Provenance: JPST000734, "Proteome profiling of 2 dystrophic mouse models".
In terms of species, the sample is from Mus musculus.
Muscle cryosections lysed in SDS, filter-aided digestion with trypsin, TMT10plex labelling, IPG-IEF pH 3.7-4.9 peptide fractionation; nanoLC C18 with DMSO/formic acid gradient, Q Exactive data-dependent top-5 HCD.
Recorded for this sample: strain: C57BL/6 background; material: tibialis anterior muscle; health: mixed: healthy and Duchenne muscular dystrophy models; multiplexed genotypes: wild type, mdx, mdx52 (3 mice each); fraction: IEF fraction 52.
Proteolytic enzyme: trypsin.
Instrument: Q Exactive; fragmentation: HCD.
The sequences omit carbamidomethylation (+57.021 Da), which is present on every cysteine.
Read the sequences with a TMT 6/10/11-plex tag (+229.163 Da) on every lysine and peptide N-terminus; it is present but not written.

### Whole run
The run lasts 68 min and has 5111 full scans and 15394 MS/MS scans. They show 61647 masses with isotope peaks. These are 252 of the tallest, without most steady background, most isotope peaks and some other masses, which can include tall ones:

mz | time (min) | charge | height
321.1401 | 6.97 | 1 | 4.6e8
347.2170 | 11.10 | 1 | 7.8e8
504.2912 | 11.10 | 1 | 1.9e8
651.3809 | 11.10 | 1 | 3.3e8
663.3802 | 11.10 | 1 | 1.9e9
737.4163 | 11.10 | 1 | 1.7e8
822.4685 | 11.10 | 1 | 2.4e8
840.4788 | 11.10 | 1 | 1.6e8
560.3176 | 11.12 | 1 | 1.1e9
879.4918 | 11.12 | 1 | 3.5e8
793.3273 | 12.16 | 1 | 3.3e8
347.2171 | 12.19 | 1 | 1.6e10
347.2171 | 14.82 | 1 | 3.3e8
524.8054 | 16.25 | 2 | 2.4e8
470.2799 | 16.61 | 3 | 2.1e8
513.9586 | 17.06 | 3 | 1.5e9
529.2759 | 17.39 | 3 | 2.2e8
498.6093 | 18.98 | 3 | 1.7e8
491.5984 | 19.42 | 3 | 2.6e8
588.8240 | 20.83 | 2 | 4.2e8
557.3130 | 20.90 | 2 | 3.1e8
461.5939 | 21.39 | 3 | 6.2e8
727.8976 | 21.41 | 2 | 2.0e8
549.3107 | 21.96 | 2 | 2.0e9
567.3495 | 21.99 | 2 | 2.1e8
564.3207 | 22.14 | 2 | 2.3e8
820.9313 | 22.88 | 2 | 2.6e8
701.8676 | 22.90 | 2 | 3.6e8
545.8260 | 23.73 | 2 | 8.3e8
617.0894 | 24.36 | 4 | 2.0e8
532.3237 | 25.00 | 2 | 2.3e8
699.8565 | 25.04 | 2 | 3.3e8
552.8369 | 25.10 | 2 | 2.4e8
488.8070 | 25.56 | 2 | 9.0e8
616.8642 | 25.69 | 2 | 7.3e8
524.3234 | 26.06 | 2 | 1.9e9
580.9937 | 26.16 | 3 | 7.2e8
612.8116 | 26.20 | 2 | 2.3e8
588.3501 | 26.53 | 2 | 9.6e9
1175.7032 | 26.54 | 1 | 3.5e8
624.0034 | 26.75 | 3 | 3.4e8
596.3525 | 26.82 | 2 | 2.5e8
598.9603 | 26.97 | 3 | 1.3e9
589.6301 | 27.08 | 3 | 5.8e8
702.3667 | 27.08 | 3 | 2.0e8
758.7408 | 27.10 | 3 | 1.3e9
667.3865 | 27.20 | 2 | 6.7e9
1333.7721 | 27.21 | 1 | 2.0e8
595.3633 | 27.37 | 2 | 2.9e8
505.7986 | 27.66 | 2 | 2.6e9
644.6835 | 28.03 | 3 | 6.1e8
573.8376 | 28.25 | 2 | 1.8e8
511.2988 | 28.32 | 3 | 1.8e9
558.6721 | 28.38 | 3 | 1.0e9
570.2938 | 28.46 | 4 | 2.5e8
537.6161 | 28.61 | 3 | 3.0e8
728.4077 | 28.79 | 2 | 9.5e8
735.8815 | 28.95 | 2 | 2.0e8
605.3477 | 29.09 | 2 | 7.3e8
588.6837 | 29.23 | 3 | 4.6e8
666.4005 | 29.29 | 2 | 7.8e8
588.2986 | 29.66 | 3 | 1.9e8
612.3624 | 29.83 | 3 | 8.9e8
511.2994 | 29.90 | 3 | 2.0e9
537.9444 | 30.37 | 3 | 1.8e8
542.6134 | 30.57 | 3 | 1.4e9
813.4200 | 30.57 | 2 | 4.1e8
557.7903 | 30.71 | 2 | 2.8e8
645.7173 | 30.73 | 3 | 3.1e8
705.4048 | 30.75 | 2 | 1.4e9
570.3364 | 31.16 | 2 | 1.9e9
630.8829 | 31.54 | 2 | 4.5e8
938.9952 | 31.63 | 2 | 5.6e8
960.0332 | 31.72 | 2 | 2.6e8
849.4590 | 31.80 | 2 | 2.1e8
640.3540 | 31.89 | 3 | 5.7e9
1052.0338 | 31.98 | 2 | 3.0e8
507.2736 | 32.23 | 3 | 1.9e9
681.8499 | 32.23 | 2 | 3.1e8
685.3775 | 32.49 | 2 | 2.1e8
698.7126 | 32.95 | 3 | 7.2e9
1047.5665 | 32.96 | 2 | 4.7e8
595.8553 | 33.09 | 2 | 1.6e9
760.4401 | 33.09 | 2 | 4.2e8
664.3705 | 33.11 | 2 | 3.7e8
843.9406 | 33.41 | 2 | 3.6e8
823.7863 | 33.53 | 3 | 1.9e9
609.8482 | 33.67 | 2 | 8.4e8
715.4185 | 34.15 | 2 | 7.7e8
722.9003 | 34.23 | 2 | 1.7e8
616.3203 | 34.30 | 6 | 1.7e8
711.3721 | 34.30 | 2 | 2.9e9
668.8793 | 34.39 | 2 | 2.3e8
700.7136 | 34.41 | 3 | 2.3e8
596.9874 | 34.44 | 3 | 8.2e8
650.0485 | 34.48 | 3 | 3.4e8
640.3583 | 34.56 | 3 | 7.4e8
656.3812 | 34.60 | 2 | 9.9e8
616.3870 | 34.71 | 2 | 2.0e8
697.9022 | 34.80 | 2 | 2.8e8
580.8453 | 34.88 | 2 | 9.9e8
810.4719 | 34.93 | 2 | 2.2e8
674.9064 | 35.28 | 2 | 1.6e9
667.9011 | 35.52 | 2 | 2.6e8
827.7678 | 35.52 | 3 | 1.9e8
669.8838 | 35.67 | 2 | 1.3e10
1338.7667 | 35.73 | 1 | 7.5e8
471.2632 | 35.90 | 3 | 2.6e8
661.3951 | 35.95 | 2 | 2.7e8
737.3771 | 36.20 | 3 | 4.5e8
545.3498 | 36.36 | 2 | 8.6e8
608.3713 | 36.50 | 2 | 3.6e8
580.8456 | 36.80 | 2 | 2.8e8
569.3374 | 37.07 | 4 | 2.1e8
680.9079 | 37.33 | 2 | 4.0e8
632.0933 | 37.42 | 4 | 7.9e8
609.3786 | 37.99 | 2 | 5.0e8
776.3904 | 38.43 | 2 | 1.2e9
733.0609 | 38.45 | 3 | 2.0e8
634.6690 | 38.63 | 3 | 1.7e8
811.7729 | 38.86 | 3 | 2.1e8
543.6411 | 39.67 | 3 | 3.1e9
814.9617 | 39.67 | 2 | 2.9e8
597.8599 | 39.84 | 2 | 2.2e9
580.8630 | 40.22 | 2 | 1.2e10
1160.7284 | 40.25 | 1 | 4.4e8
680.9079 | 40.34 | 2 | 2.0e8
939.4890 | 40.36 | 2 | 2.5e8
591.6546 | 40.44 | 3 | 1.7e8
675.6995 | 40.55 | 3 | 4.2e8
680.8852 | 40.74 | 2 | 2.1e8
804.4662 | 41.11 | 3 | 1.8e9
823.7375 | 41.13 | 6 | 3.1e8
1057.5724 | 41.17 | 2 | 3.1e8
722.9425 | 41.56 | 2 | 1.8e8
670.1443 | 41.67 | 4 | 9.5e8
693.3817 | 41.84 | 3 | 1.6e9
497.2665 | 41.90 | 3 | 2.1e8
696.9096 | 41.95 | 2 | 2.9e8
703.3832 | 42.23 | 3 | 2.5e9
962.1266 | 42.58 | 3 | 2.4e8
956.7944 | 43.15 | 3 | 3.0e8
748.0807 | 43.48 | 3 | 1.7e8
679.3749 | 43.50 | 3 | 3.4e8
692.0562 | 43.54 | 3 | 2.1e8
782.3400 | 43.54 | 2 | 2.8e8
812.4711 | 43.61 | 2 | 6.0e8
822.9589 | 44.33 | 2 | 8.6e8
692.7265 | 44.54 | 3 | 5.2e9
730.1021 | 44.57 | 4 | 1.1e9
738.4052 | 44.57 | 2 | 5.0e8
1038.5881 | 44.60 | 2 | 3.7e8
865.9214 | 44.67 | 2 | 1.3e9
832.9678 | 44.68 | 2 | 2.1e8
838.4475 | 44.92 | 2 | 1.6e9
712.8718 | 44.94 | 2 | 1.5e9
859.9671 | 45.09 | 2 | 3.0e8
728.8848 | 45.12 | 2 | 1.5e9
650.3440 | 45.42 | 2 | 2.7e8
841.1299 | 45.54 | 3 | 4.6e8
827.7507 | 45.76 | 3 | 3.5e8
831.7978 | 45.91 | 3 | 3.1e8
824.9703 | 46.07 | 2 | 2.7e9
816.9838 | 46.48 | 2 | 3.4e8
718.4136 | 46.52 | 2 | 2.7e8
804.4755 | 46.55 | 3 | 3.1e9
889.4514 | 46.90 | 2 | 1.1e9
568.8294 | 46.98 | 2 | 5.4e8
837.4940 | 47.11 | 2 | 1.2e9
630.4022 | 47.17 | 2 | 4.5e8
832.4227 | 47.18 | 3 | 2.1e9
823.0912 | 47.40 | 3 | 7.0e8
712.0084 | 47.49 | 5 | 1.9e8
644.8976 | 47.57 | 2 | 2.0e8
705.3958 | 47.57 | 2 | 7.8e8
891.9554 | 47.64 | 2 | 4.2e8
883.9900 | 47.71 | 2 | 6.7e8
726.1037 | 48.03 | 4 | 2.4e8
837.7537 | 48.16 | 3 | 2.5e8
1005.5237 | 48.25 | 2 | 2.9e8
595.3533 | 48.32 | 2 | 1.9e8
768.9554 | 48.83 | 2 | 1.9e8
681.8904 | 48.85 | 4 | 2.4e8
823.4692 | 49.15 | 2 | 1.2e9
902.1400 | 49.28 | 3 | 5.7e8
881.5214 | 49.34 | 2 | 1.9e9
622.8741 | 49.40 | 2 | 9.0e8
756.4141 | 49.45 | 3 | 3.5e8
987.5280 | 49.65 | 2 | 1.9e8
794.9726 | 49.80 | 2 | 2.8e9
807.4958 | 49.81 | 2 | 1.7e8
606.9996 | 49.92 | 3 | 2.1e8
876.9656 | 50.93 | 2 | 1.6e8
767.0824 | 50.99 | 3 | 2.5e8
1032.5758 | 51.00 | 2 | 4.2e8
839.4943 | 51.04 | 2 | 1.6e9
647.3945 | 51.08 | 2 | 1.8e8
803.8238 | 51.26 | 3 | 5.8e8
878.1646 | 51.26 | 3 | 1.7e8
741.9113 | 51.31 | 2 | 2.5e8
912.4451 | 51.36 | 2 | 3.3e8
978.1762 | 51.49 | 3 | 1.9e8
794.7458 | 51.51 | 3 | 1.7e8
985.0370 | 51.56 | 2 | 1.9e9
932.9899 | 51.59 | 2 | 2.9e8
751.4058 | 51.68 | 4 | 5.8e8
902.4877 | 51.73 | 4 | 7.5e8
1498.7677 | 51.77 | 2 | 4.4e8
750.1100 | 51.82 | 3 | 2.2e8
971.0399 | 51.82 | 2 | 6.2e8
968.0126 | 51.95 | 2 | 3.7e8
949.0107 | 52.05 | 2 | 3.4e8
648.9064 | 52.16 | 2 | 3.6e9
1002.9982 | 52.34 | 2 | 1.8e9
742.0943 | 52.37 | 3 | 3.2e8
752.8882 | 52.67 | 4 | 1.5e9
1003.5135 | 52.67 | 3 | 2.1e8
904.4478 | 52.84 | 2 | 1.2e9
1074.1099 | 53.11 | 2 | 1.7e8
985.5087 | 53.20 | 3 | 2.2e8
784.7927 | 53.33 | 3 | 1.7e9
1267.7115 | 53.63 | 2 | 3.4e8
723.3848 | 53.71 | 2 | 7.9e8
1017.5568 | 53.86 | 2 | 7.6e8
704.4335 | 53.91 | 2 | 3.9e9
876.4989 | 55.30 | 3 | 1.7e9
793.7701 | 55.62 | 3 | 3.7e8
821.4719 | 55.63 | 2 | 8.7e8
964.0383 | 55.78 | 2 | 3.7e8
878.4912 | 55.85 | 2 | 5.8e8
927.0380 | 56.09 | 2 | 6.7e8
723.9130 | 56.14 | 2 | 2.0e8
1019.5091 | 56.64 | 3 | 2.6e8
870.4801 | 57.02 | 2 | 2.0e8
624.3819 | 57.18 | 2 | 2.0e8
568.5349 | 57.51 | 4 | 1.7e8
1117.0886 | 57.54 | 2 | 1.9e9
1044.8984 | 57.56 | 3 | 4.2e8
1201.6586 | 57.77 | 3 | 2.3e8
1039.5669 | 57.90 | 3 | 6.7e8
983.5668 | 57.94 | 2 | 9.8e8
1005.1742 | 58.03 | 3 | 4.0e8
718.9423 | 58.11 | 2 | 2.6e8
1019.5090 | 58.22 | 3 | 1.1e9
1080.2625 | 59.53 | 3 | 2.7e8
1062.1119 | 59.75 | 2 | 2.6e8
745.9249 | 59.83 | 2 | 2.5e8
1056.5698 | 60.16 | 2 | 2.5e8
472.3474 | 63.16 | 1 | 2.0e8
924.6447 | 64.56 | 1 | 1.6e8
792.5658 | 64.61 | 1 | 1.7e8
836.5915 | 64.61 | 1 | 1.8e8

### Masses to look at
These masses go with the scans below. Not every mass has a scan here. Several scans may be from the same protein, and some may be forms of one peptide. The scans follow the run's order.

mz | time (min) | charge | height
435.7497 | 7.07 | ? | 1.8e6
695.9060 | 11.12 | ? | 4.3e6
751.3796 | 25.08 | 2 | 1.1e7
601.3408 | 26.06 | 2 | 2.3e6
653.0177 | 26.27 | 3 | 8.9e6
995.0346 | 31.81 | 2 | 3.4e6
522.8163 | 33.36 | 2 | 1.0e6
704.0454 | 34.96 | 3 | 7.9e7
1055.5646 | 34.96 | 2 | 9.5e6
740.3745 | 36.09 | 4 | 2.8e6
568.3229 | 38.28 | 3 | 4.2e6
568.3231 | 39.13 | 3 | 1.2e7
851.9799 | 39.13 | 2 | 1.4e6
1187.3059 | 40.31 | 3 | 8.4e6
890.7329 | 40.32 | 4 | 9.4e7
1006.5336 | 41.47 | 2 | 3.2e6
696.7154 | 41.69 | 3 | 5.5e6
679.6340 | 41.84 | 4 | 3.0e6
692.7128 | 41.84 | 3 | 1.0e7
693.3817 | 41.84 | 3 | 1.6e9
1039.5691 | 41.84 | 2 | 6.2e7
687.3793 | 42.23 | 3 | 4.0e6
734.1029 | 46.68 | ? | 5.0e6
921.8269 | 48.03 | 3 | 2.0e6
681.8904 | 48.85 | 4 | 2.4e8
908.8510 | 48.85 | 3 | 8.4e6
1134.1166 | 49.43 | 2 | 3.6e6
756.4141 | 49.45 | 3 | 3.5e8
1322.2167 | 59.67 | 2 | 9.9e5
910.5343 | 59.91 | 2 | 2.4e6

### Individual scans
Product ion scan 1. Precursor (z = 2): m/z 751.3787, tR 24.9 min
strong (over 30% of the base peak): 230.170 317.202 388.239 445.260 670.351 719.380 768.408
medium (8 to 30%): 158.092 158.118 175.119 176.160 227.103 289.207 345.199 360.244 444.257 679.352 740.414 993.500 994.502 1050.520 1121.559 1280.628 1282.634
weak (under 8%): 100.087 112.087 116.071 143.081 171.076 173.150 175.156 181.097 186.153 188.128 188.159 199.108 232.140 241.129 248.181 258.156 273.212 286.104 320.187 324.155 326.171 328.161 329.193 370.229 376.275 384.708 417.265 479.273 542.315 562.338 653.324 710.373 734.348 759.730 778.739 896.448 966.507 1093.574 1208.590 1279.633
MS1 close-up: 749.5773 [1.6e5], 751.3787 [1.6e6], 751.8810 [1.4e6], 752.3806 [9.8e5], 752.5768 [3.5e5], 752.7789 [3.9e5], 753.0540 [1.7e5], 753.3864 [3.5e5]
Peak assignments: 175.119 y(1) +R; 734.348 y(6); 317.202 b(1) +S; 388.239 b(2) +A; 445.260 b(3) +G; 542.315 b(4) +P; 768.408 b(6) +PE; 994.502 b(8) +PE; 1093.574 b(9) +V; 158.092 y(1)-NH3; 258.156 y(2)-CH4SO; 444.257 y(4)-CH4SO; 670.351 y(6)-CH4SO; 896.448 y(8)-CH4SO; 993.500 y(9)-CH4SO; 1050.520 y(10)-CH4SO; 1121.559 y(11)-CH4SO; 370.229 b(2)-H2O; 289.207 a(1); 360.244 a(2); 417.265 a(3); 740.414 a(6); 966.507 a(8); 719.380 precursor-CH4SO²⁺; 324.155 internal PPE; 326.171 internal PEV; 112.087 immonium R-NH3; 230.170 cleaved tag
Assignment: SAGPPEPEVSM[+15.9949]R
ID confidence: 99%

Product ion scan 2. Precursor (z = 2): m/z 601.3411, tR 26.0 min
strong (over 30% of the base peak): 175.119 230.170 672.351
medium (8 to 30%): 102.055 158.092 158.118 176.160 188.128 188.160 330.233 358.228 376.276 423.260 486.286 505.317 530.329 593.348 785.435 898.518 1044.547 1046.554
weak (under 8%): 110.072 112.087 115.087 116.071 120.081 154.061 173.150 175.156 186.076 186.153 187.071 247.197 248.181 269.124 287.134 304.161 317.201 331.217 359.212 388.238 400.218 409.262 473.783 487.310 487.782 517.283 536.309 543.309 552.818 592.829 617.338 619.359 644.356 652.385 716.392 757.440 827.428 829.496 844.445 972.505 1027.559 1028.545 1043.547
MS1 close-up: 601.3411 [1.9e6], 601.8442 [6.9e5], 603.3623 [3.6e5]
Peak assignments: 175.119 y(1) +R; 304.161 y(2) +E; 530.329 y(4) +LL; 716.392 y(6) +GE; 844.445 y(7) +Q; 358.228 b(1) +Q; 486.286 b(2) +Q; 543.309 b(3) +G; 672.351 b(4) +E; 785.435 b(5) +L; 898.518 b(6) +L; 1027.559 b(7) +E; 158.092 y(1)-NH3; 287.134 y(2)-NH3; 400.218 y(3)-NH3; 827.428 y(7)-NH3; 330.233 a(1); 644.356 a(4); 757.440 a(5); 592.829 precursor-NH3²⁺; 102.055 immonium E; 112.087 immonium R-NH3; 230.170 cleaved tag
Assignment: QQGELLER
ID confidence: 99%

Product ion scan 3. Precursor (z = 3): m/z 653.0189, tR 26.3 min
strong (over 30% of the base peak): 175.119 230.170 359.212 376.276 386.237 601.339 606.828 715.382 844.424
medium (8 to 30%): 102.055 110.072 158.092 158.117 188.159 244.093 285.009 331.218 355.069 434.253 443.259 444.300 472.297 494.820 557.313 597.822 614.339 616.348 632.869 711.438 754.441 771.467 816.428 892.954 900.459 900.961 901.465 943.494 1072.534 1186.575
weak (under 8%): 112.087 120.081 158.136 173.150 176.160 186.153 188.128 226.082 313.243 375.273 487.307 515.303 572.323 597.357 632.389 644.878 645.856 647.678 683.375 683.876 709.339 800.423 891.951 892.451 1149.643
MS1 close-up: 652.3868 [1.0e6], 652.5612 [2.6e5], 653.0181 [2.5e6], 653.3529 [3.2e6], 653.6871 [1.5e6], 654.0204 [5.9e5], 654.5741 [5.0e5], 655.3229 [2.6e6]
Peak assignments: 175.119 y(1) +R; 771.467 y(4) +E[-18.0106]QK; 386.237 y(4)²⁺; 443.259 y(5)²⁺ +N; 557.313 y(7)²⁺ +VE; 359.212 b(1) +E; 472.297 b(2) +L; 601.339 b(3) +E; 715.382 b(4) +N; 844.424 b(5) +E; 943.494 b(6) +V; 1072.534 b(7) +E; 1186.575 b(8) +N; 158.092 y(1)-NH3; 754.441 y(4)-NH3; 434.253 y(5)-H2O²⁺; 331.218 a(1); 444.300 a(2); 816.428 a(5); 226.082 internal NE[-18.0106]; 244.093 internal EN; 597.357 internal E[-18.0106]QK; 102.055 immonium E; 112.087 immonium R-NH3; 230.170 cleaved tag
Assignment: ELENEVENE[-18.0106]QKR
ID confidence: 90%

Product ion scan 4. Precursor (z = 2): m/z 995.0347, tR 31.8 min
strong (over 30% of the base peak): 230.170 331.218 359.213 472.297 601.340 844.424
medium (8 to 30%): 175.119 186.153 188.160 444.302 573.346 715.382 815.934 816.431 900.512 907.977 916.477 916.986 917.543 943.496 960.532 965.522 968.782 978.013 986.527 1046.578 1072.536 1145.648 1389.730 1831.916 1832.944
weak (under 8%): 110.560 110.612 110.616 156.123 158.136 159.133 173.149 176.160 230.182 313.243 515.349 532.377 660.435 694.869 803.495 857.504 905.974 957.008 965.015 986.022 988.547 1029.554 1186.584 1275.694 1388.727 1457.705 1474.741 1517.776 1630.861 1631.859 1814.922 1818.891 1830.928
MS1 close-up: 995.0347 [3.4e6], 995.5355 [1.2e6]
Against scan 3, this peptide measures about 32.02 Da heavier. The peaks in common include that scan's b(2), b(3), b(4), b(5), b(6), b(7), b(8) and y(1). Moved by the same mass: that scan's y(4) to 803.495.
Peak assignments: 175.119 y(1) +R; 532.377 y(2) +K; 660.435 y(3) +Q; 803.495 y(4) +E[+14.0157]; 917.543 y(5) +N; 1046.578 y(6) +E; 1145.648 y(7) +V; 1388.727 y(9) +NE; 694.869 y(9)²⁺; 1517.776 y(10) +E; 1630.861 y(11) +L; 815.934 y(11)²⁺; 359.213 b(1) +E; 472.297 b(2) +L; 601.340 b(3) +E; 715.382 b(4) +N; 844.424 b(5) +E; 943.496 b(6) +V; 1072.536 b(7) +E; 1186.584 b(8) +N; 1457.705 b(10) +E[+14.0157]Q; 907.977 b(11)²⁺ +K; 515.349 y(2)-NH3; 900.512 y(5)-NH3; 1029.554 y(6)-NH3; 331.218 a(1); 444.302 a(2); 573.346 a(3); 816.431 a(5); 986.022 precursor-H2O²⁺; 986.527 precursor-NH3²⁺; 230.170 cleaved tag; 1389.730 y(9) M+1; 1631.859 y(11) M+1
Assignment: ELENEVENE[+14.0157]QKR
ID confidence: 90%

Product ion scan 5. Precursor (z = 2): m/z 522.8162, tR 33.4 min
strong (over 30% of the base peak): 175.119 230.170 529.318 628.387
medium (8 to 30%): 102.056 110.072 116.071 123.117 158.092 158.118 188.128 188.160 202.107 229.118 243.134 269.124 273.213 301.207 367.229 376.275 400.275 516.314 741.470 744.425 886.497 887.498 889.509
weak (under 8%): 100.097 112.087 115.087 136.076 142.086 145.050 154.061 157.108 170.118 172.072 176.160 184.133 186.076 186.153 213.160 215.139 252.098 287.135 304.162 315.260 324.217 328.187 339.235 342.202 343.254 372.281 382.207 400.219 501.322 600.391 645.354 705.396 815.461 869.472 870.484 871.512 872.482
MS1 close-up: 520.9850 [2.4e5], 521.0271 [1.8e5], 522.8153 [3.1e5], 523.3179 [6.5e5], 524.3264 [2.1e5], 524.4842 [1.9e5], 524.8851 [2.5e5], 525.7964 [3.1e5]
Peak assignments: 175.119 y(1) +R; 304.162 y(2) +E; 516.314 y(4) +VL; 645.354 y(5) +E; 744.425 y(6) +V; 301.207 b(1) +A; 400.275 b(2) +V; 529.318 b(3) +E; 628.387 b(4) +V; 741.470 b(5) +L; 157.108 y(1)-H2O; 158.092 y(1)-NH3; 287.135 y(2)-NH3; 400.219 y(3)-NH3; 273.213 a(1); 372.281 a(2); 501.322 a(3); 600.391 a(4); 213.160 internal VL; 215.139 internal LE-CO; 229.118 internal VE; 243.134 internal LE; 328.187 internal VEV; 342.202 internal EVL; 102.056 immonium E; 112.087 immonium R-NH3; 230.170 cleaved tag
Assignment: AVEVLER
ID confidence: 99%

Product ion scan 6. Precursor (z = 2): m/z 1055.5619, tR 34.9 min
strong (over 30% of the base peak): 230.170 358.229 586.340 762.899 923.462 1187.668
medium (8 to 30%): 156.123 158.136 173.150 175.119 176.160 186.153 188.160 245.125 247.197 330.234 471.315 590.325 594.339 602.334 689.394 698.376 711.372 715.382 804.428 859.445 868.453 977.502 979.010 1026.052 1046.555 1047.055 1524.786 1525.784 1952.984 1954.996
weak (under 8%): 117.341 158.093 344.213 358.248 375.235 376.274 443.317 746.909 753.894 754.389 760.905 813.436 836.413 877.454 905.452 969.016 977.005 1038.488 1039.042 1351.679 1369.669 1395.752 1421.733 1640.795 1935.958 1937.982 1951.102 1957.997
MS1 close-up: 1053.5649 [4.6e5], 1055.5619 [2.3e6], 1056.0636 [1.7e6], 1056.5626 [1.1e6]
Peak assignments: 175.119 y(1) +R; 375.235 y(3) +LS; 590.325 y(5) +SQ; 689.394 y(6) +V; 923.462 y(8) +AM[+31.9898]; 1038.488 y(9) +D; 1395.752 y(10) +K; 698.376 y(10)²⁺; 1524.786 y(11) +E; 762.899 y(11)²⁺; 358.229 b(1) +Q; 471.315 b(2) +L; 586.340 b(3) +D; 715.382 b(4) +E; 1187.668 b(6) +KD; 1421.733 b(8) +AM[+31.9898]; 711.372 b(8)²⁺; 760.905 b(9)²⁺ +V; 804.428 b(10)²⁺ +S; 868.453 b(11)²⁺ +Q; 158.093 y(1)-NH3; 245.125 y(2)-NH3; 905.452 y(8)-H2O; 753.894 y(11)-H2O²⁺; 754.389 y(11)-NH3²⁺; 859.445 b(11)-H2O²⁺; 330.234 a(1); 443.317 a(2); 1046.555 precursor-H2O²⁺; 1047.055 precursor-NH3²⁺; 602.334 internal DEK; 230.170 cleaved tag; 1525.784 y(11) M+1
Assignment: QLDEKDAM[+31.9898]VSQLSR
ID confidence: 90%

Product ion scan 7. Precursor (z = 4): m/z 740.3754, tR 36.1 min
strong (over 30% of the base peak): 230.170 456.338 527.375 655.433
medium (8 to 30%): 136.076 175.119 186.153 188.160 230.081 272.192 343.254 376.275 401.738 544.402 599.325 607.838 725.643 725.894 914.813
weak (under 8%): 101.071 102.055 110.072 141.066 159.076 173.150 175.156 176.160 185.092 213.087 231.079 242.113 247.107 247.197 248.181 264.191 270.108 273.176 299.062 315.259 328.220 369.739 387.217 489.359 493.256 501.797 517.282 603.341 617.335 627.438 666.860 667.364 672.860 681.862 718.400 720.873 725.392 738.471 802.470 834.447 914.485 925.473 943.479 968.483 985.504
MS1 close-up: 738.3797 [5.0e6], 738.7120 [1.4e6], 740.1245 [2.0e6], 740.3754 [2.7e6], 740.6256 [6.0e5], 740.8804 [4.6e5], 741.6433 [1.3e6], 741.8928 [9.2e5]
Peak assignments: 175.119 y(1) +R; 343.254 b(1) +I; 456.338 b(2) +L; 527.375 b(3) +A; 655.433 b(4) +Q; 802.470 b(5) +M[+15.9949]; 738.471 b(5)-CH4SO; 315.259 a(1); 627.438 a(4); 101.071 immonium Q; 102.055 immonium E; 136.076 immonium Y; 230.170 cleaved tag
Assignment: ILAQM[+15.9949]TGTEYMQDPDEEALRRSR isolated at M+3
ID confidence: 55%

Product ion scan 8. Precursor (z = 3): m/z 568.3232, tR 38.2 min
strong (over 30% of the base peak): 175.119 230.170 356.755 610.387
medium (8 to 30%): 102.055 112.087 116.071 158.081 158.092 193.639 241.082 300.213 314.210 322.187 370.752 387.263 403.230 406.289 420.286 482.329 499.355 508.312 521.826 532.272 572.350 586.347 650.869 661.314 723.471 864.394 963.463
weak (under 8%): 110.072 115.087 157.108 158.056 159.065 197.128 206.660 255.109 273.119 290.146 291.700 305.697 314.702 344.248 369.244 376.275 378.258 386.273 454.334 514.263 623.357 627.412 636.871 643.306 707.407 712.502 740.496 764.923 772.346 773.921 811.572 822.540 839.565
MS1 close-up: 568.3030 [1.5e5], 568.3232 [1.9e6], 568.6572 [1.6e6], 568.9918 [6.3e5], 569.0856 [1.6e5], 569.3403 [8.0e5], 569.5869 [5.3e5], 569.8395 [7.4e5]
Peak assignments: 175.119 y(1) +R; 403.230 y(3) +VE; 386.273 b(1) +R; 193.639 b(1)²⁺; 499.355 b(2) +I; 627.412 b(3) +Q; 314.210 b(3)²⁺; 740.496 b(4) +I; 370.752 b(4)²⁺; 839.565 b(5) +V; 420.286 b(5)²⁺; 650.869 b(10)²⁺; 764.923 b(12)²⁺ +VE; 157.108 y(1)-H2O; 158.092 y(1)-NH3; 482.329 b(2)-NH3; 610.387 b(3)-NH3; 305.697 b(3)-NH3²⁺; 723.471 b(4)-NH3; 822.540 b(5)-NH3; 712.502 a(4); 811.572 a(5); 102.055 immonium E; 112.087 immonium R-NH3; 230.170 cleaved tag
Assignment: RIQIVTDSASVER
ID confidence: 90%

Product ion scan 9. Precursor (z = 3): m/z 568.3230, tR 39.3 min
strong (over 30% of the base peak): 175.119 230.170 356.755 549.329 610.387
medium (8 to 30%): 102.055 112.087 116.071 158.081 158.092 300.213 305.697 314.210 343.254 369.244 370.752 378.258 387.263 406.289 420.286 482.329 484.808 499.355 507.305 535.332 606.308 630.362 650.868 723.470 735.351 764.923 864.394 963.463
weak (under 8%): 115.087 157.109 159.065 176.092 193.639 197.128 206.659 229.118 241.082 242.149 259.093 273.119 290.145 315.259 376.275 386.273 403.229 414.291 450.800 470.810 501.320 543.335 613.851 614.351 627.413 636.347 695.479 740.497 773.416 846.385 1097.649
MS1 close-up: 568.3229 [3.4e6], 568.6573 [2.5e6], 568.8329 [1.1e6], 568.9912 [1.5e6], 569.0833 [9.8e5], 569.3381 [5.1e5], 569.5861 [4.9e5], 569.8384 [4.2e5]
The same precursor as scan 8. Shared peaks include scan 8's b(3)²⁺, b(4), b(4)²⁺, b(5)²⁺, b(10)²⁺, b(12)²⁺, y(1) and y(3).
Peak assignments: 175.119 y(1) +R; 403.229 y(3) +VE; 386.273 b(1) +R; 193.639 b(1)²⁺; 499.355 b(2) +I; 627.413 b(3) +Q; 314.210 b(3)²⁺; 740.497 b(4) +I; 370.752 b(4)²⁺; 420.286 b(5)²⁺ +V; 470.810 b(6)²⁺ +T; 650.868 b(10)²⁺; 764.923 b(12)²⁺ +VE; 157.109 y(1)-H2O; 158.092 y(1)-NH3; 482.329 b(2)-NH3; 610.387 b(3)-NH3; 305.697 b(3)-NH3²⁺; 723.470 b(4)-NH3; 229.118 internal VE; 242.149 internal IQ; 102.055 immonium E; 112.087 immonium R-NH3; 230.170 cleaved tag
Assignment: RIQIVTDSASVER
ID confidence: 90%

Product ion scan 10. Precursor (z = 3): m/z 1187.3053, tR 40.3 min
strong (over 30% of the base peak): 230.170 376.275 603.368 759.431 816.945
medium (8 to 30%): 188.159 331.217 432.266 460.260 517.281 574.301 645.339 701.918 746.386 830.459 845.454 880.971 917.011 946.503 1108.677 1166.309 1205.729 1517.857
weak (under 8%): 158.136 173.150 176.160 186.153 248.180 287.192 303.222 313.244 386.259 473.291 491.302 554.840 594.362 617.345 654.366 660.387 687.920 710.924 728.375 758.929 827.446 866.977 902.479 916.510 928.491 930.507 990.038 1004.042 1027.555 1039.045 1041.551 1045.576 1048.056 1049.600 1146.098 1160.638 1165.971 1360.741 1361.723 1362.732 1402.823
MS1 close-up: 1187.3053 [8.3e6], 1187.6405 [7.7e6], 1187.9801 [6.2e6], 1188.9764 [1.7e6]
Peak assignments: 376.275 y(1) +K; 491.302 y(2) +D; 654.366 y(3) +Y; 1108.677 y(5) +PK; 554.840 y(5)²⁺; 1205.729 y(6) +P; 603.368 y(6)²⁺; 660.387 y(7)²⁺ +N; 331.217 b(1) +T; 460.260 b(2) +E; 517.281 b(3) +G; 574.301 b(4) +G; 645.339 b(5) +A; 746.386 b(6) +T; 845.454 b(7) +V; 946.503 b(8) +T; 1045.576 b(9) +V; 1402.823 b(10) +K; 701.918 b(10)²⁺; 1517.857 b(11) +D; 759.431 b(11)²⁺; 816.945 b(12)²⁺ +D; 880.971 b(13)²⁺ +Q; 930.507 b(14)²⁺ +V; 1004.042 b(15)²⁺ +F; 473.291 y(2)-H2O; 594.362 y(6)-H2O²⁺; 728.375 b(6)-H2O; 827.446 b(7)-H2O; 928.491 b(8)-H2O; 1027.555 b(9)-H2O; 1039.045 b(16)-NH3²⁺; 303.222 a(1); 432.266 a(2); 617.345 a(5); 1165.971 precursor-CH4SO³⁺; 830.459 internal PPKYD; 230.170 cleaved tag; 1166.309 precursor-CH4SO³⁺ M+1
Assignment: TEGGATVTVKDDQVFSM[+15.9949]NPPKYDK
ID confidence: 99%

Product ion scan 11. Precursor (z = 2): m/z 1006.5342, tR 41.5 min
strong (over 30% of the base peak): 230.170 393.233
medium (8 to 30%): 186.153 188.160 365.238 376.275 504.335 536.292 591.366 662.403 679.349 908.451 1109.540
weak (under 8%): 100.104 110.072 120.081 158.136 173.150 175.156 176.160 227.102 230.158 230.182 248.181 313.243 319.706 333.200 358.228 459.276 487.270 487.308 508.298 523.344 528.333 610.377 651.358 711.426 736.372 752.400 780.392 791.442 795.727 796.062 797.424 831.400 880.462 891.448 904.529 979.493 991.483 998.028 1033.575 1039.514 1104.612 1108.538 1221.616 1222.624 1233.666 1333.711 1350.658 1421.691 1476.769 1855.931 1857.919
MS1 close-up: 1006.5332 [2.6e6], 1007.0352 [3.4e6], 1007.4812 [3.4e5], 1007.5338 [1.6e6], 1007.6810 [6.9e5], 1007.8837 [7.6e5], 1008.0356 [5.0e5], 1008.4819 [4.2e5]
Peak assignments: 376.275 y(1) +K; 504.335 y(2) +Q; 591.366 y(3) +S; 662.403 y(4) +A; 791.442 y(5) +E; 904.529 y(6) +L; 1033.575 y(7) +E; 1104.612 y(8) +A; 1333.711 y(10) +TQ; 1476.769 y(11) +E[+14.0157]; 393.233 b(1) +Y; 536.292 b(2) +E[+14.0157]; 679.349 b(3) +E[+14.0157]; 780.392 b(4) +T; 908.451 b(5) +Q; 979.493 b(6) +A; 1108.538 b(7) +E; 1221.616 b(8) +L; 1350.658 b(9) +E; 1421.691 b(10) +A; 487.308 y(2)-NH3; 365.238 a(1); 508.298 a(2); 651.358 a(3); 752.400 a(4); 880.462 a(5); 998.028 precursor-NH3²⁺; 230.170 cleaved tag; 1109.540 b(7) M+1
Assignment: YE[+14.0157]E[+14.0157]TQAELEASQK
ID confidence: 90%

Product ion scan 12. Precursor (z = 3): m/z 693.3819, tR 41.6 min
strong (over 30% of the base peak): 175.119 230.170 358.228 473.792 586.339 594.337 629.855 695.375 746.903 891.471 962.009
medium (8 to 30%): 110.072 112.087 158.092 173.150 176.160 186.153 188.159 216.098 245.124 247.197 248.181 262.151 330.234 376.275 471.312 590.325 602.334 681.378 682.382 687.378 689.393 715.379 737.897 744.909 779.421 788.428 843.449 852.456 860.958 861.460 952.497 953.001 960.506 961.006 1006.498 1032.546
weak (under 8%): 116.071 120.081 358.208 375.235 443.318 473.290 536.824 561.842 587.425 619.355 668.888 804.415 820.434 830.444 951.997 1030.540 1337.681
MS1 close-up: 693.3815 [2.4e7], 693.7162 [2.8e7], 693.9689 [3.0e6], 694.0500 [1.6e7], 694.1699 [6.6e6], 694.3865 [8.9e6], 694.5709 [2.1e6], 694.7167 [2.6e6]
Against scan 6, the neutral mass is about 31.99 Da lighter. The peaks in common include that scan's b(1), b(2), b(3), b(4), y(1), y(3), y(5) and y(6). Moved by the same mass, divided by the ion's charge: scan 6's b(8)²⁺ to 695.375, b(9)²⁺ to 744.909, b(10)²⁺ to 788.428, b(11)²⁺ to 852.456, y(8) to 891.471.
Peak assignments: 175.119 y(1) +R; 262.151 y(2) +S; 375.235 y(3) +L; 590.325 y(5) +SQ; 689.393 y(6) +V; 820.434 y(7) +M; 891.471 y(8) +A; 1006.498 y(9) +D; 682.382 y(10)²⁺ +K; 746.903 y(11)²⁺ +E; 804.415 y(12)²⁺ +D; 860.958 y(13)²⁺ +L; 358.228 b(1) +Q; 471.312 b(2) +L; 586.339 b(3) +D; 715.379 b(4) +E; 536.824 b(5)²⁺ +K; 594.337 b(6)²⁺ +D; 629.855 b(7)²⁺ +A; 695.375 b(8)²⁺ +M; 744.909 b(9)²⁺ +V; 788.428 b(10)²⁺ +S; 852.456 b(11)²⁺ +Q; 158.092 y(1)-NH3; 245.124 y(2)-NH3; 358.208 y(3)-NH3; 737.897 y(11)-H2O²⁺; 779.421 b(10)-H2O²⁺; 843.449 b(11)-H2O²⁺; 330.234 a(1); 443.318 a(2); 687.378 precursor-H2O³⁺; 216.098 internal SQ; 473.290 internal KD; 602.334 internal DEK; 112.087 immonium R-NH3; 230.170 cleaved tag; 861.460 y(13)²⁺ M+1
Assignment: QLDEKDAMVSQLSR
ID confidence: 99%

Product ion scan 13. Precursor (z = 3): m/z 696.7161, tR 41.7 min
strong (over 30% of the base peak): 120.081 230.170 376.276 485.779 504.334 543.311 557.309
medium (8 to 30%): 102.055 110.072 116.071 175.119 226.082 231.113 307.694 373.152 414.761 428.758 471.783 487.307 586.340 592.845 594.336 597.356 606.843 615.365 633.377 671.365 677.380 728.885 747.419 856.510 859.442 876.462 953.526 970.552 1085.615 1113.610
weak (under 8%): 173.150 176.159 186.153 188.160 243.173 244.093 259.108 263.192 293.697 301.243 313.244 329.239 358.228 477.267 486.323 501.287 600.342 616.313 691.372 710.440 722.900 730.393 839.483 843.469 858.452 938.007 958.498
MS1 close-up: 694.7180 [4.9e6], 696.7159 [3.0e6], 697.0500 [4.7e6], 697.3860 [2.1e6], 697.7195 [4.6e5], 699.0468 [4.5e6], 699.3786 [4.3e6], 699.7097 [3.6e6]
Peak assignments: 376.276 y(1) +K; 504.334 y(2) +Q; 633.377 y(3) +E; 747.419 y(4) +N; 876.462 y(5) +E; 329.239 b(1) +V; 243.173 b(2)²⁺ +R; 307.694 b(3)²⁺ +E; 856.510 b(5) +LE; 428.758 b(5)²⁺; 970.552 b(6) +N; 485.779 b(6)²⁺; 1113.610 b(7) +E[+14.0157]; 557.309 b(7)²⁺; 606.843 b(8)²⁺ +V; 671.365 b(9)²⁺ +E; 486.323 y(2)-H2O; 487.307 y(2)-NH3; 615.365 y(3)-H2O; 730.393 y(4)-NH3; 858.452 y(5)-H2O; 859.442 y(5)-NH3; 958.498 y(6)-NH3; 597.356 b(3)-NH3; 710.440 b(4)-NH3; 839.483 b(5)-NH3; 953.526 b(6)-NH3; 477.267 b(6)-NH3²⁺; 301.243 a(1); 1085.615 a(7); 226.082 internal EN-H2O; 244.093 internal EN; 102.055 immonium E; 230.170 cleaved tag
Assignment: VRELENE[+14.0157]VENEQK
ID confidence: 90%

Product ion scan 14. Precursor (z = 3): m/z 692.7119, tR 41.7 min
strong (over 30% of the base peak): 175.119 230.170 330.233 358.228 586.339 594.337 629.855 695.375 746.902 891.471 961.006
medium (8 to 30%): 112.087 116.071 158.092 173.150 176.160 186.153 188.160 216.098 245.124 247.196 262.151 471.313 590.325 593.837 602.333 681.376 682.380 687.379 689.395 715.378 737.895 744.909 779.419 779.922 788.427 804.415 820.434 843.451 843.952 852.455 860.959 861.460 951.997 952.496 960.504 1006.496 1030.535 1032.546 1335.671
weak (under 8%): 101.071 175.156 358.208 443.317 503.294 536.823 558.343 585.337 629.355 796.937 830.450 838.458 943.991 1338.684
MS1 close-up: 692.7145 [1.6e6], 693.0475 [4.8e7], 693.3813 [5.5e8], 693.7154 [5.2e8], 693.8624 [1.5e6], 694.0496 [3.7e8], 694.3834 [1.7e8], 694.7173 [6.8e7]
Compared with scan 12, this peptide measures about 2.01 Da lighter. Recurring here: scan 12's b(2), b(3), b(4), b(5)²⁺, y(1), y(2), y(5) and y(6). Shifted by that mass, divided by the ion's charge: scan 12's y(10)²⁺ to 681.376.
Peak assignments: 175.119 y(1) +R; 262.151 y(2) +S; 503.294 y(4) +QL; 590.325 y(5) +S; 689.395 y(6) +V; 681.376 y(10)²⁺; 358.228 b(1) +Q; 471.313 b(2) +L; 586.339 b(3) +D; 715.378 b(4) +E; 536.823 b(5)²⁺ +K; 585.337 b(6)²⁺ +D[-18.0106]; 158.092 y(1)-NH3; 245.124 y(2)-NH3; 358.208 y(3)-NH3; 330.233 a(1); 443.317 a(2); 558.343 a(3); 602.333 internal DEK; 101.071 immonium Q; 112.087 immonium R-NH3; 230.170 cleaved tag
Assignment: QLDEKD[-18.0106]AM[+15.9949]VSQLSR
ID confidence: 80%

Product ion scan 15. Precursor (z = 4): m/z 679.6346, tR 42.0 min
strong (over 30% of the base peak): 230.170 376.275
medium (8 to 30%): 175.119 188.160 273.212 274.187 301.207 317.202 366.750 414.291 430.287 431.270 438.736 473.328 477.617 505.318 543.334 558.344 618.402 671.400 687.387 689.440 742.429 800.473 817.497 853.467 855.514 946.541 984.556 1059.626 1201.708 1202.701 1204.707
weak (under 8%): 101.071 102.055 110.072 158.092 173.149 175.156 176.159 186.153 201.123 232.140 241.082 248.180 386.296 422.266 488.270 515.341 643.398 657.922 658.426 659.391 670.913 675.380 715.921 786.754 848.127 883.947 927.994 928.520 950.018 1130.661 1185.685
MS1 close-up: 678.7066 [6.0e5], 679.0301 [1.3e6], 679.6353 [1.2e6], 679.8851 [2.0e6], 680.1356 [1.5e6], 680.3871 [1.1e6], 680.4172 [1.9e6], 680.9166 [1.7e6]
Peak assignments: 376.275 y(1) +K; 366.750 y(4)²⁺ +SLR; 431.270 y(5)²⁺ +E; 715.921 y(8)²⁺ +KD[-18.0106]D; 477.617 y(8)³⁺; 317.202 b(1) +S; 430.287 b(2) +I; 558.344 b(3) +Q; 687.387 b(4) +E; 800.473 b(5) +I; 927.994 b(12)²⁺; 422.266 y(5)-H2O²⁺; 950.018 y(12)-NH3²⁺; 659.391 a(4); 675.380 precursor-NH3⁴⁺; 101.071 immonium Q; 102.055 immonium E; 230.170 cleaved tag
Assignment: SIQEIQELDKD[-18.0106]DESLRK
ID confidence: 40%
Lower-ranked matches: SIQEIQELDKDD[-18.0106]ESLRK, probability 40%

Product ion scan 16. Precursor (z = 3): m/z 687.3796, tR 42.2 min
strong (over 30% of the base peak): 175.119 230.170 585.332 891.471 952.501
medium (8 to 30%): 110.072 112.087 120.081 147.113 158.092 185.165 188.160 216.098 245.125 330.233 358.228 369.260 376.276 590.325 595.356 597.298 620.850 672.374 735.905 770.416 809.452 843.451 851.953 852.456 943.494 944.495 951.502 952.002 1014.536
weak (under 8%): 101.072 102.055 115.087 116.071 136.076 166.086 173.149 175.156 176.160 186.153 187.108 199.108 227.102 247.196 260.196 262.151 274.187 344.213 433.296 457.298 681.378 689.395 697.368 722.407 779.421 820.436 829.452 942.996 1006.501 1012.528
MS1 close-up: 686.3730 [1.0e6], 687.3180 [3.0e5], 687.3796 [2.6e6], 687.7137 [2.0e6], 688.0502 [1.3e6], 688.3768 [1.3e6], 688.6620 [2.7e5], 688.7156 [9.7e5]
Against scan 12, this peptide measures about 18.01 Da lighter. Shared peaks include scan 12's b(1), y(1), y(2), y(5), y(6), y(7), y(8) and y(9). Moved by the same mass, divided by the ion's charge: that scan's b(4) to 697.368, b(6)²⁺ to 585.332, b(7)²⁺ to 620.850, b(9)²⁺ to 735.905, b(10)²⁺ to 779.421.
Peak assignments: 175.119 y(1) +R; 262.151 y(2) +S; 590.325 y(5) +SQL; 689.395 y(6) +V; 820.436 y(7) +M; 891.471 y(8) +A; 1006.501 y(9) +D; 851.953 y(13)²⁺; 358.228 b(1) +Q; 697.368 b(4) +LD[-18.0106]E; 585.332 b(6)²⁺ +KD; 620.850 b(7)²⁺ +A; 735.905 b(9)²⁺ +MV; 779.421 b(10)²⁺ +S; 843.451 b(11)²⁺ +Q; 158.092 y(1)-NH3; 245.125 y(2)-NH3; 672.374 y(6)-NH3; 770.416 b(10)-H2O²⁺; 330.233 a(1); 681.378 precursor-H2O³⁺; 101.072 immonium Q; 102.055 immonium E; 112.087 immonium R-NH3; 230.170 cleaved tag; 852.456 y(13)²⁺ M+1
Assignment: QLD[-18.0106]EKDAMVSQLSR
ID confidence: 75%
Lower-ranked matches: QLDE[-18.0106]KDAMVSQLSR, probability 10%

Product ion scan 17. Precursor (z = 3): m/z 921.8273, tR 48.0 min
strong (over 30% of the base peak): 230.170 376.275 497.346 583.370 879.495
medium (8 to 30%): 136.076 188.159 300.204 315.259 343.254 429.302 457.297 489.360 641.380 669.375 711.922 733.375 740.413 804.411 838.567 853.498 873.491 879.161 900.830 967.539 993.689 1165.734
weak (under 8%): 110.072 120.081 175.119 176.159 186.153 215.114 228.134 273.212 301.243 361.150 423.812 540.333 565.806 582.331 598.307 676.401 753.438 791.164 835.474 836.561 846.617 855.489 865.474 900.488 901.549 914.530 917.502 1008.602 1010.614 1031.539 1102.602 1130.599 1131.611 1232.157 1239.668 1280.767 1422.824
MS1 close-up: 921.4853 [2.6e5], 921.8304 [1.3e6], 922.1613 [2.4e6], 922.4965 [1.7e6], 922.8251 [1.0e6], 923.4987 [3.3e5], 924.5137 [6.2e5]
Peak assignments: 376.275 y(1) +K; 489.360 y(2) +I; 846.617 y(3) +K; 423.812 y(3)²⁺; 993.689 y(4) +F; 497.346 y(4)²⁺; 1165.734 y(6) +GD; 583.370 y(6)²⁺; 1280.767 y(7) +D; 676.401 y(8)²⁺ +A; 1422.824 y(9) +A; 711.922 y(9)²⁺; 343.254 b(1) +L; 457.297 b(2) +N; 733.375 b(4) +M[+15.9949]E; 804.411 b(5) +A; 917.502 b(6) +I; 1031.539 b(7) +N; 540.333 b(3)-CH4SO; 669.375 b(4)-CH4SO; 740.413 b(5)-CH4SO; 853.498 b(6)-CH4SO; 967.539 b(7)-CH4SO; 1130.599 b(8)-CH4SO; 315.259 a(1); 429.302 a(2); 900.488 precursor-CH4SO³⁺; 228.134 internal IN; 120.081 immonium F; 136.076 immonium Y; 230.170 cleaved tag; 900.830 precursor-CH4SO³⁺ M+1; 1131.611 b(8)-CH4SO M+1
Assignment: LNM[+15.9949]EAINYM[+15.9949]AADGDFKIK
ID confidence: 99%

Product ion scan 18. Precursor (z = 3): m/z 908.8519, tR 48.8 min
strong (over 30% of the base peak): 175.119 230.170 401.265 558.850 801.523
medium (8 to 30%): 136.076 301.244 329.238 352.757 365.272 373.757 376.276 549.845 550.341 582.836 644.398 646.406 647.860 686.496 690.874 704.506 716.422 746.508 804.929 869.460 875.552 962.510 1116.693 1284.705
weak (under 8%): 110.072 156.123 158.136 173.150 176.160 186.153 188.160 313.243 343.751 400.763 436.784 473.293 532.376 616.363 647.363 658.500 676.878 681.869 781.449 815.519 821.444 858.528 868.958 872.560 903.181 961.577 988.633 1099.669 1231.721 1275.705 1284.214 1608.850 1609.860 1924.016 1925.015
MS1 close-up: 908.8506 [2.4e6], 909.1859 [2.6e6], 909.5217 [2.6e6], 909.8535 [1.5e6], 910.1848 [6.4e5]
Peak assignments: 175.119 y(1) +R; 532.376 y(2) +K; 746.508 y(4) +TL; 373.757 y(4)²⁺; 875.552 y(5) +E; 988.633 y(6) +L; 1116.693 y(7) +Q; 558.850 y(7)²⁺; 1231.721 y(8) +D; 616.363 y(8)²⁺; 716.422 y(10)²⁺ +SL; 1924.016 y(14); 962.510 y(14)²⁺; 329.238 b(1) +V; 686.496 b(2) +K; 343.751 b(2)²⁺; 801.523 b(3) +N[+0.9840]; 401.265 b(3)²⁺; 872.560 b(4) +A; 436.784 b(4)²⁺; 582.836 b(6)²⁺ +YE; 647.363 b(7)²⁺ +E; 690.874 b(8)²⁺ +S; 1608.850 b(10) +LD; 804.929 b(10)²⁺; 868.958 b(11)²⁺ +Q; 1275.705 b(16)²⁺; 858.528 y(5)-NH3; 1099.669 y(7)-NH3; 549.845 y(7)-H2O²⁺; 550.341 y(7)-NH3²⁺; 681.869 b(8)-H2O²⁺; 301.244 a(1); 658.500 a(2); 903.181 precursor-NH3³⁺; 473.293 internal KN[+0.9840]; 136.076 immonium Y; 230.170 cleaved tag; 647.860 b(7)²⁺ M+1; 869.460 b(11)²⁺ M+1; 1609.860 b(10) M+1; 1925.015 y(14) M+1
Assignment: VKN[+0.9840]AYEESLDQLETLKR
ID confidence: 99%

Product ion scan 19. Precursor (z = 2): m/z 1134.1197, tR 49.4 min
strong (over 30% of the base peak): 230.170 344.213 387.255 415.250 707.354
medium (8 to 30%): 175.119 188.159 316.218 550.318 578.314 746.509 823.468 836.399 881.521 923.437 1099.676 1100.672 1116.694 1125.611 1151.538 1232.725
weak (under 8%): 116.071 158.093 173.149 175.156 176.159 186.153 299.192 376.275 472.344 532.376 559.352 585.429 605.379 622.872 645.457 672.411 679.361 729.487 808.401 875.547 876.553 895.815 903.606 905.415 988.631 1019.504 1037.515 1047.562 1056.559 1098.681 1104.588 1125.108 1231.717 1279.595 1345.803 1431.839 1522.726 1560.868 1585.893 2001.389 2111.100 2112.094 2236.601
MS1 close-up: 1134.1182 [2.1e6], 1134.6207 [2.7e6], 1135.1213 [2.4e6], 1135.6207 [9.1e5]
Against scan 18, the neutral mass is about 457.31 Da lighter. Recurring here: that scan's y(1), y(2), y(4), y(5), y(6), y(7) and y(8). Shifted by that mass: scan 18's b(3) to 344.213 (b(1) here), b(4) to 415.250 (b(2) here), b(10) to 1151.538 (b(8) here).
Peak assignments: 175.119 y(1) +R; 532.376 y(2) +K; 645.457 y(3) +L; 746.509 y(4) +T; 875.547 y(5) +E; 988.631 y(6) +L; 1116.694 y(7) +Q; 1231.717 y(8) +D; 1431.839 y(10) +SL; 1560.868 y(11) +E; 344.213 b(1) +N; 415.250 b(2) +A; 578.314 b(3) +Y; 707.354 b(4) +E; 836.399 b(5) +E; 923.437 b(6) +S; 1151.538 b(8) +LD; 1279.595 b(9) +Q; 158.093 y(1)-NH3; 729.487 y(4)-NH3; 1098.681 y(7)-H2O; 1099.676 y(7)-NH3; 905.415 b(6)-H2O; 316.218 a(1); 387.255 a(2); 550.318 a(3); 679.361 a(4); 808.401 a(5); 1125.108 precursor-H2O²⁺; 1125.611 precursor-NH3²⁺; 230.170 cleaved tag; 876.553 y(5) M+1; 1100.672 y(7)-NH3 M+1; 1232.725 y(8) M+1
Assignment: NAYEESLDQLETLKR
ID confidence: 99%

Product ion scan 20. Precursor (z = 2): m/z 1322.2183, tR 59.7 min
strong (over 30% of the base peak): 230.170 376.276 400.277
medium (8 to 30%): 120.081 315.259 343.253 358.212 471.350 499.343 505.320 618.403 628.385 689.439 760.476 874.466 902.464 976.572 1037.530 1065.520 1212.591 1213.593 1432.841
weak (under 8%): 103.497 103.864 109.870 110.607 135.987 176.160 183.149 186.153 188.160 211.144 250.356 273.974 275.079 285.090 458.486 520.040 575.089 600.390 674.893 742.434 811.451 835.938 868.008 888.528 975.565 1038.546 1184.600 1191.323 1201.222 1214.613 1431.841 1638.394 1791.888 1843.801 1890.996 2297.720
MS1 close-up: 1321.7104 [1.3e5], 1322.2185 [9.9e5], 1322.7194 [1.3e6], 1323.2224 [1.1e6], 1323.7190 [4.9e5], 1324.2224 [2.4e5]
Peak assignments: 376.276 y(1) +K; 505.320 y(2) +E; 618.403 y(3) +L; 689.439 y(4) +A; 760.476 y(5) +A; 888.528 y(6) +Q; 975.565 y(7) +S; 1431.841 y(11); 343.253 b(1) +L; 400.277 b(2) +G; 499.343 b(3) +V; 628.385 b(4) +E; 742.434 b(5) +N; 902.464 b(6) +C; 1065.520 b(7) +Y; 1212.591 b(8) +F; 600.390 y(3)-H2O; 315.259 a(1); 471.350 a(3); 874.466 a(6); 1037.530 a(7); 1184.600 a(8); 183.149 internal PI-CO; 211.144 internal PI; 275.079 internal NC; 358.212 internal FPI; 120.081 immonium F; 230.170 cleaved tag; 1213.593 b(8) M+1
Assignment: LGVENCYFPIFVSQAALEK
ID confidence: 99%

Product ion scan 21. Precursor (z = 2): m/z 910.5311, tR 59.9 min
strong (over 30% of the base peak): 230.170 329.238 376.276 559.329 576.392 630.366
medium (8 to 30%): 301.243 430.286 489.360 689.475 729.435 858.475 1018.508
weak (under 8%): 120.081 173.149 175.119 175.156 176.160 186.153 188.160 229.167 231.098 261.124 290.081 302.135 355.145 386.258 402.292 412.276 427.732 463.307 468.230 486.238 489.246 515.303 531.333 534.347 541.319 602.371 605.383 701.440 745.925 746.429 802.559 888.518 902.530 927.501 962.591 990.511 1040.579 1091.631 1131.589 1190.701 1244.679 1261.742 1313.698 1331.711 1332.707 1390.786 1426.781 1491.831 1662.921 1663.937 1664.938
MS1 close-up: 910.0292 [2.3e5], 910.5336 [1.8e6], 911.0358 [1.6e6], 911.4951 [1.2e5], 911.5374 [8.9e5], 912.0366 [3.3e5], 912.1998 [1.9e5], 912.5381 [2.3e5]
Peak assignments: 376.276 y(1) +K; 489.360 y(2) +L; 576.392 y(3) +S; 689.475 y(4) +L; 802.559 y(5) +L; 962.591 y(6) +C; 1091.631 y(7) +E; 1190.701 y(8) +V; 1261.742 y(9) +A; 1390.786 y(10) +E; 1491.831 y(11) +T; 329.238 b(1) +V; 430.286 b(2) +T; 559.329 b(3) +E; 630.366 b(4) +A; 729.435 b(5) +V; 858.475 b(6) +E; 1018.508 b(7) +C; 1131.589 b(8) +L; 1244.679 b(9) +L; 1331.711 b(10) +S; 412.276 b(2)-H2O; 541.319 b(3)-H2O; 1313.698 b(10)-H2O; 1426.781 b(11)-H2O; 301.243 a(1); 402.292 a(2); 531.333 a(3); 602.371 a(4); 701.440 a(5); 990.511 a(7); 231.098 internal TE; 290.081 internal EC; 302.135 internal TEA; 230.170 cleaved tag
Assignment: VTEAVECLLSLK
ID confidence: 99%

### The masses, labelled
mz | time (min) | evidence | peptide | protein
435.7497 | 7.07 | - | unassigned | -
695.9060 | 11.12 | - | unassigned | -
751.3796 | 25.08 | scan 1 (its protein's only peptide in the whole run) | SAGPPEPEVSM[+15.9949]R | Prkcq (rests on one peptide)
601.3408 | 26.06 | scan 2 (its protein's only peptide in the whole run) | QQGELLER | Zeb1 (rests on one peptide)
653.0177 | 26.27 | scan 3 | ELENEVENE[-18.0106]QKR | Myh4
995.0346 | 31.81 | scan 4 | ELENEVENE[+14.0157]QKR | Myh4
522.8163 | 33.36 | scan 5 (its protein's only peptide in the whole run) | AVEVLER | Fan1 (rests on one peptide)
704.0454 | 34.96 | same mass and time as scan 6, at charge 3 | QLDEKDAM[+31.9898]VSQLSR | Myh4
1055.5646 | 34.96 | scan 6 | QLDEKDAM[+31.9898]VSQLSR | Myh4
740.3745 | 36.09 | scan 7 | ILAQM[+15.9949]TGTEYMQDPDEEALRRSR isolated at M+3 (uncertain) | a variant or close relative of Ldb3, if the peptide is right
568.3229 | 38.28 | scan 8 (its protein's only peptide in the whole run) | RIQIVTDSASVER | Nr2c2 (rests on one peptide)
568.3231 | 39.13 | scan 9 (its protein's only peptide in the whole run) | RIQIVTDSASVER | Nr2c2 (rests on one peptide)
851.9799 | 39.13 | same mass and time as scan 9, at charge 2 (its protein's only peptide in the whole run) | RIQIVTDSASVER | Nr2c2 (rests on one peptide)
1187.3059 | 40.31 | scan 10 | TEGGATVTVKDDQVFSM[+15.9949]NPPKYDK | Myh4
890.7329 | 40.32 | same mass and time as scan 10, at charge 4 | TEGGATVTVKDDQVFSM[+15.9949]NPPKYDK | Myh4
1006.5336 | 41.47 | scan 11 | YE[+14.0157]E[+14.0157]TQAELEASQK | Myh4
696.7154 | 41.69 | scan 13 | VRELENE[+14.0157]VENEQK | Myh4
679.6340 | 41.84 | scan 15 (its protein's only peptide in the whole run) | SIQEIQELDKD[-18.0106]DESLRK (site uncertain) | Arhgdia (rests on one peptide)
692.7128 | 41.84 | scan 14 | QLDEKD[-18.0106]AM[+15.9949]VSQLSR (uncertain) | Myh4, if the peptide is right
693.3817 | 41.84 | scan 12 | QLDEKDAMVSQLSR | Myh4
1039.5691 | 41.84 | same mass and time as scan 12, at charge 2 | QLDEKDAMVSQLSR | Myh4
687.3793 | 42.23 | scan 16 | QLD[-18.0106]EKDAMVSQLSR (site uncertain) | Myh4
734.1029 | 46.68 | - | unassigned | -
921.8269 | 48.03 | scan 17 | LNM[+15.9949]EAINYM[+15.9949]AADGDFKIK | Lgals1
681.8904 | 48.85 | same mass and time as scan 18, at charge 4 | VKN[+0.9840]AYEESLDQLETLKR | Myh4
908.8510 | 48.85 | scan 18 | VKN[+0.9840]AYEESLDQLETLKR | Myh4
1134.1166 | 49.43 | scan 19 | NAYEESLDQLETLKR | Myh4 (or a close relative)
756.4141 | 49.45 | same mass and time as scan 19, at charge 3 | NAYEESLDQLETLKR | Myh4 (or a close relative)
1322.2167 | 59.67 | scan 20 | LGVENCYFPIFVSQAALEK | Eprs1
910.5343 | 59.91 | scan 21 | VTEAVECLLSLK | Eprs1

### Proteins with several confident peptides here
- Scans 3, 4, 6, 10, 11, 12, 13, 16, 18 and 19: 7 peptides of Myosin-4 (Myh4, Q5SX39). These scans cover residues 64-87, 1294-1307, 1464-1476, 1488-1504 and 1823-1836 of its 1939 residues. 1 of the peptides could also come from a close relative. Scan 14 may belong here too.
- Scans 20 and 21: 2 peptides of Bifunctional glutamate/proline--tRNA ligase (Eprs1, Q8CGC7). These scans cover residues 850-861 and 1071-1089 of its 1512 residues.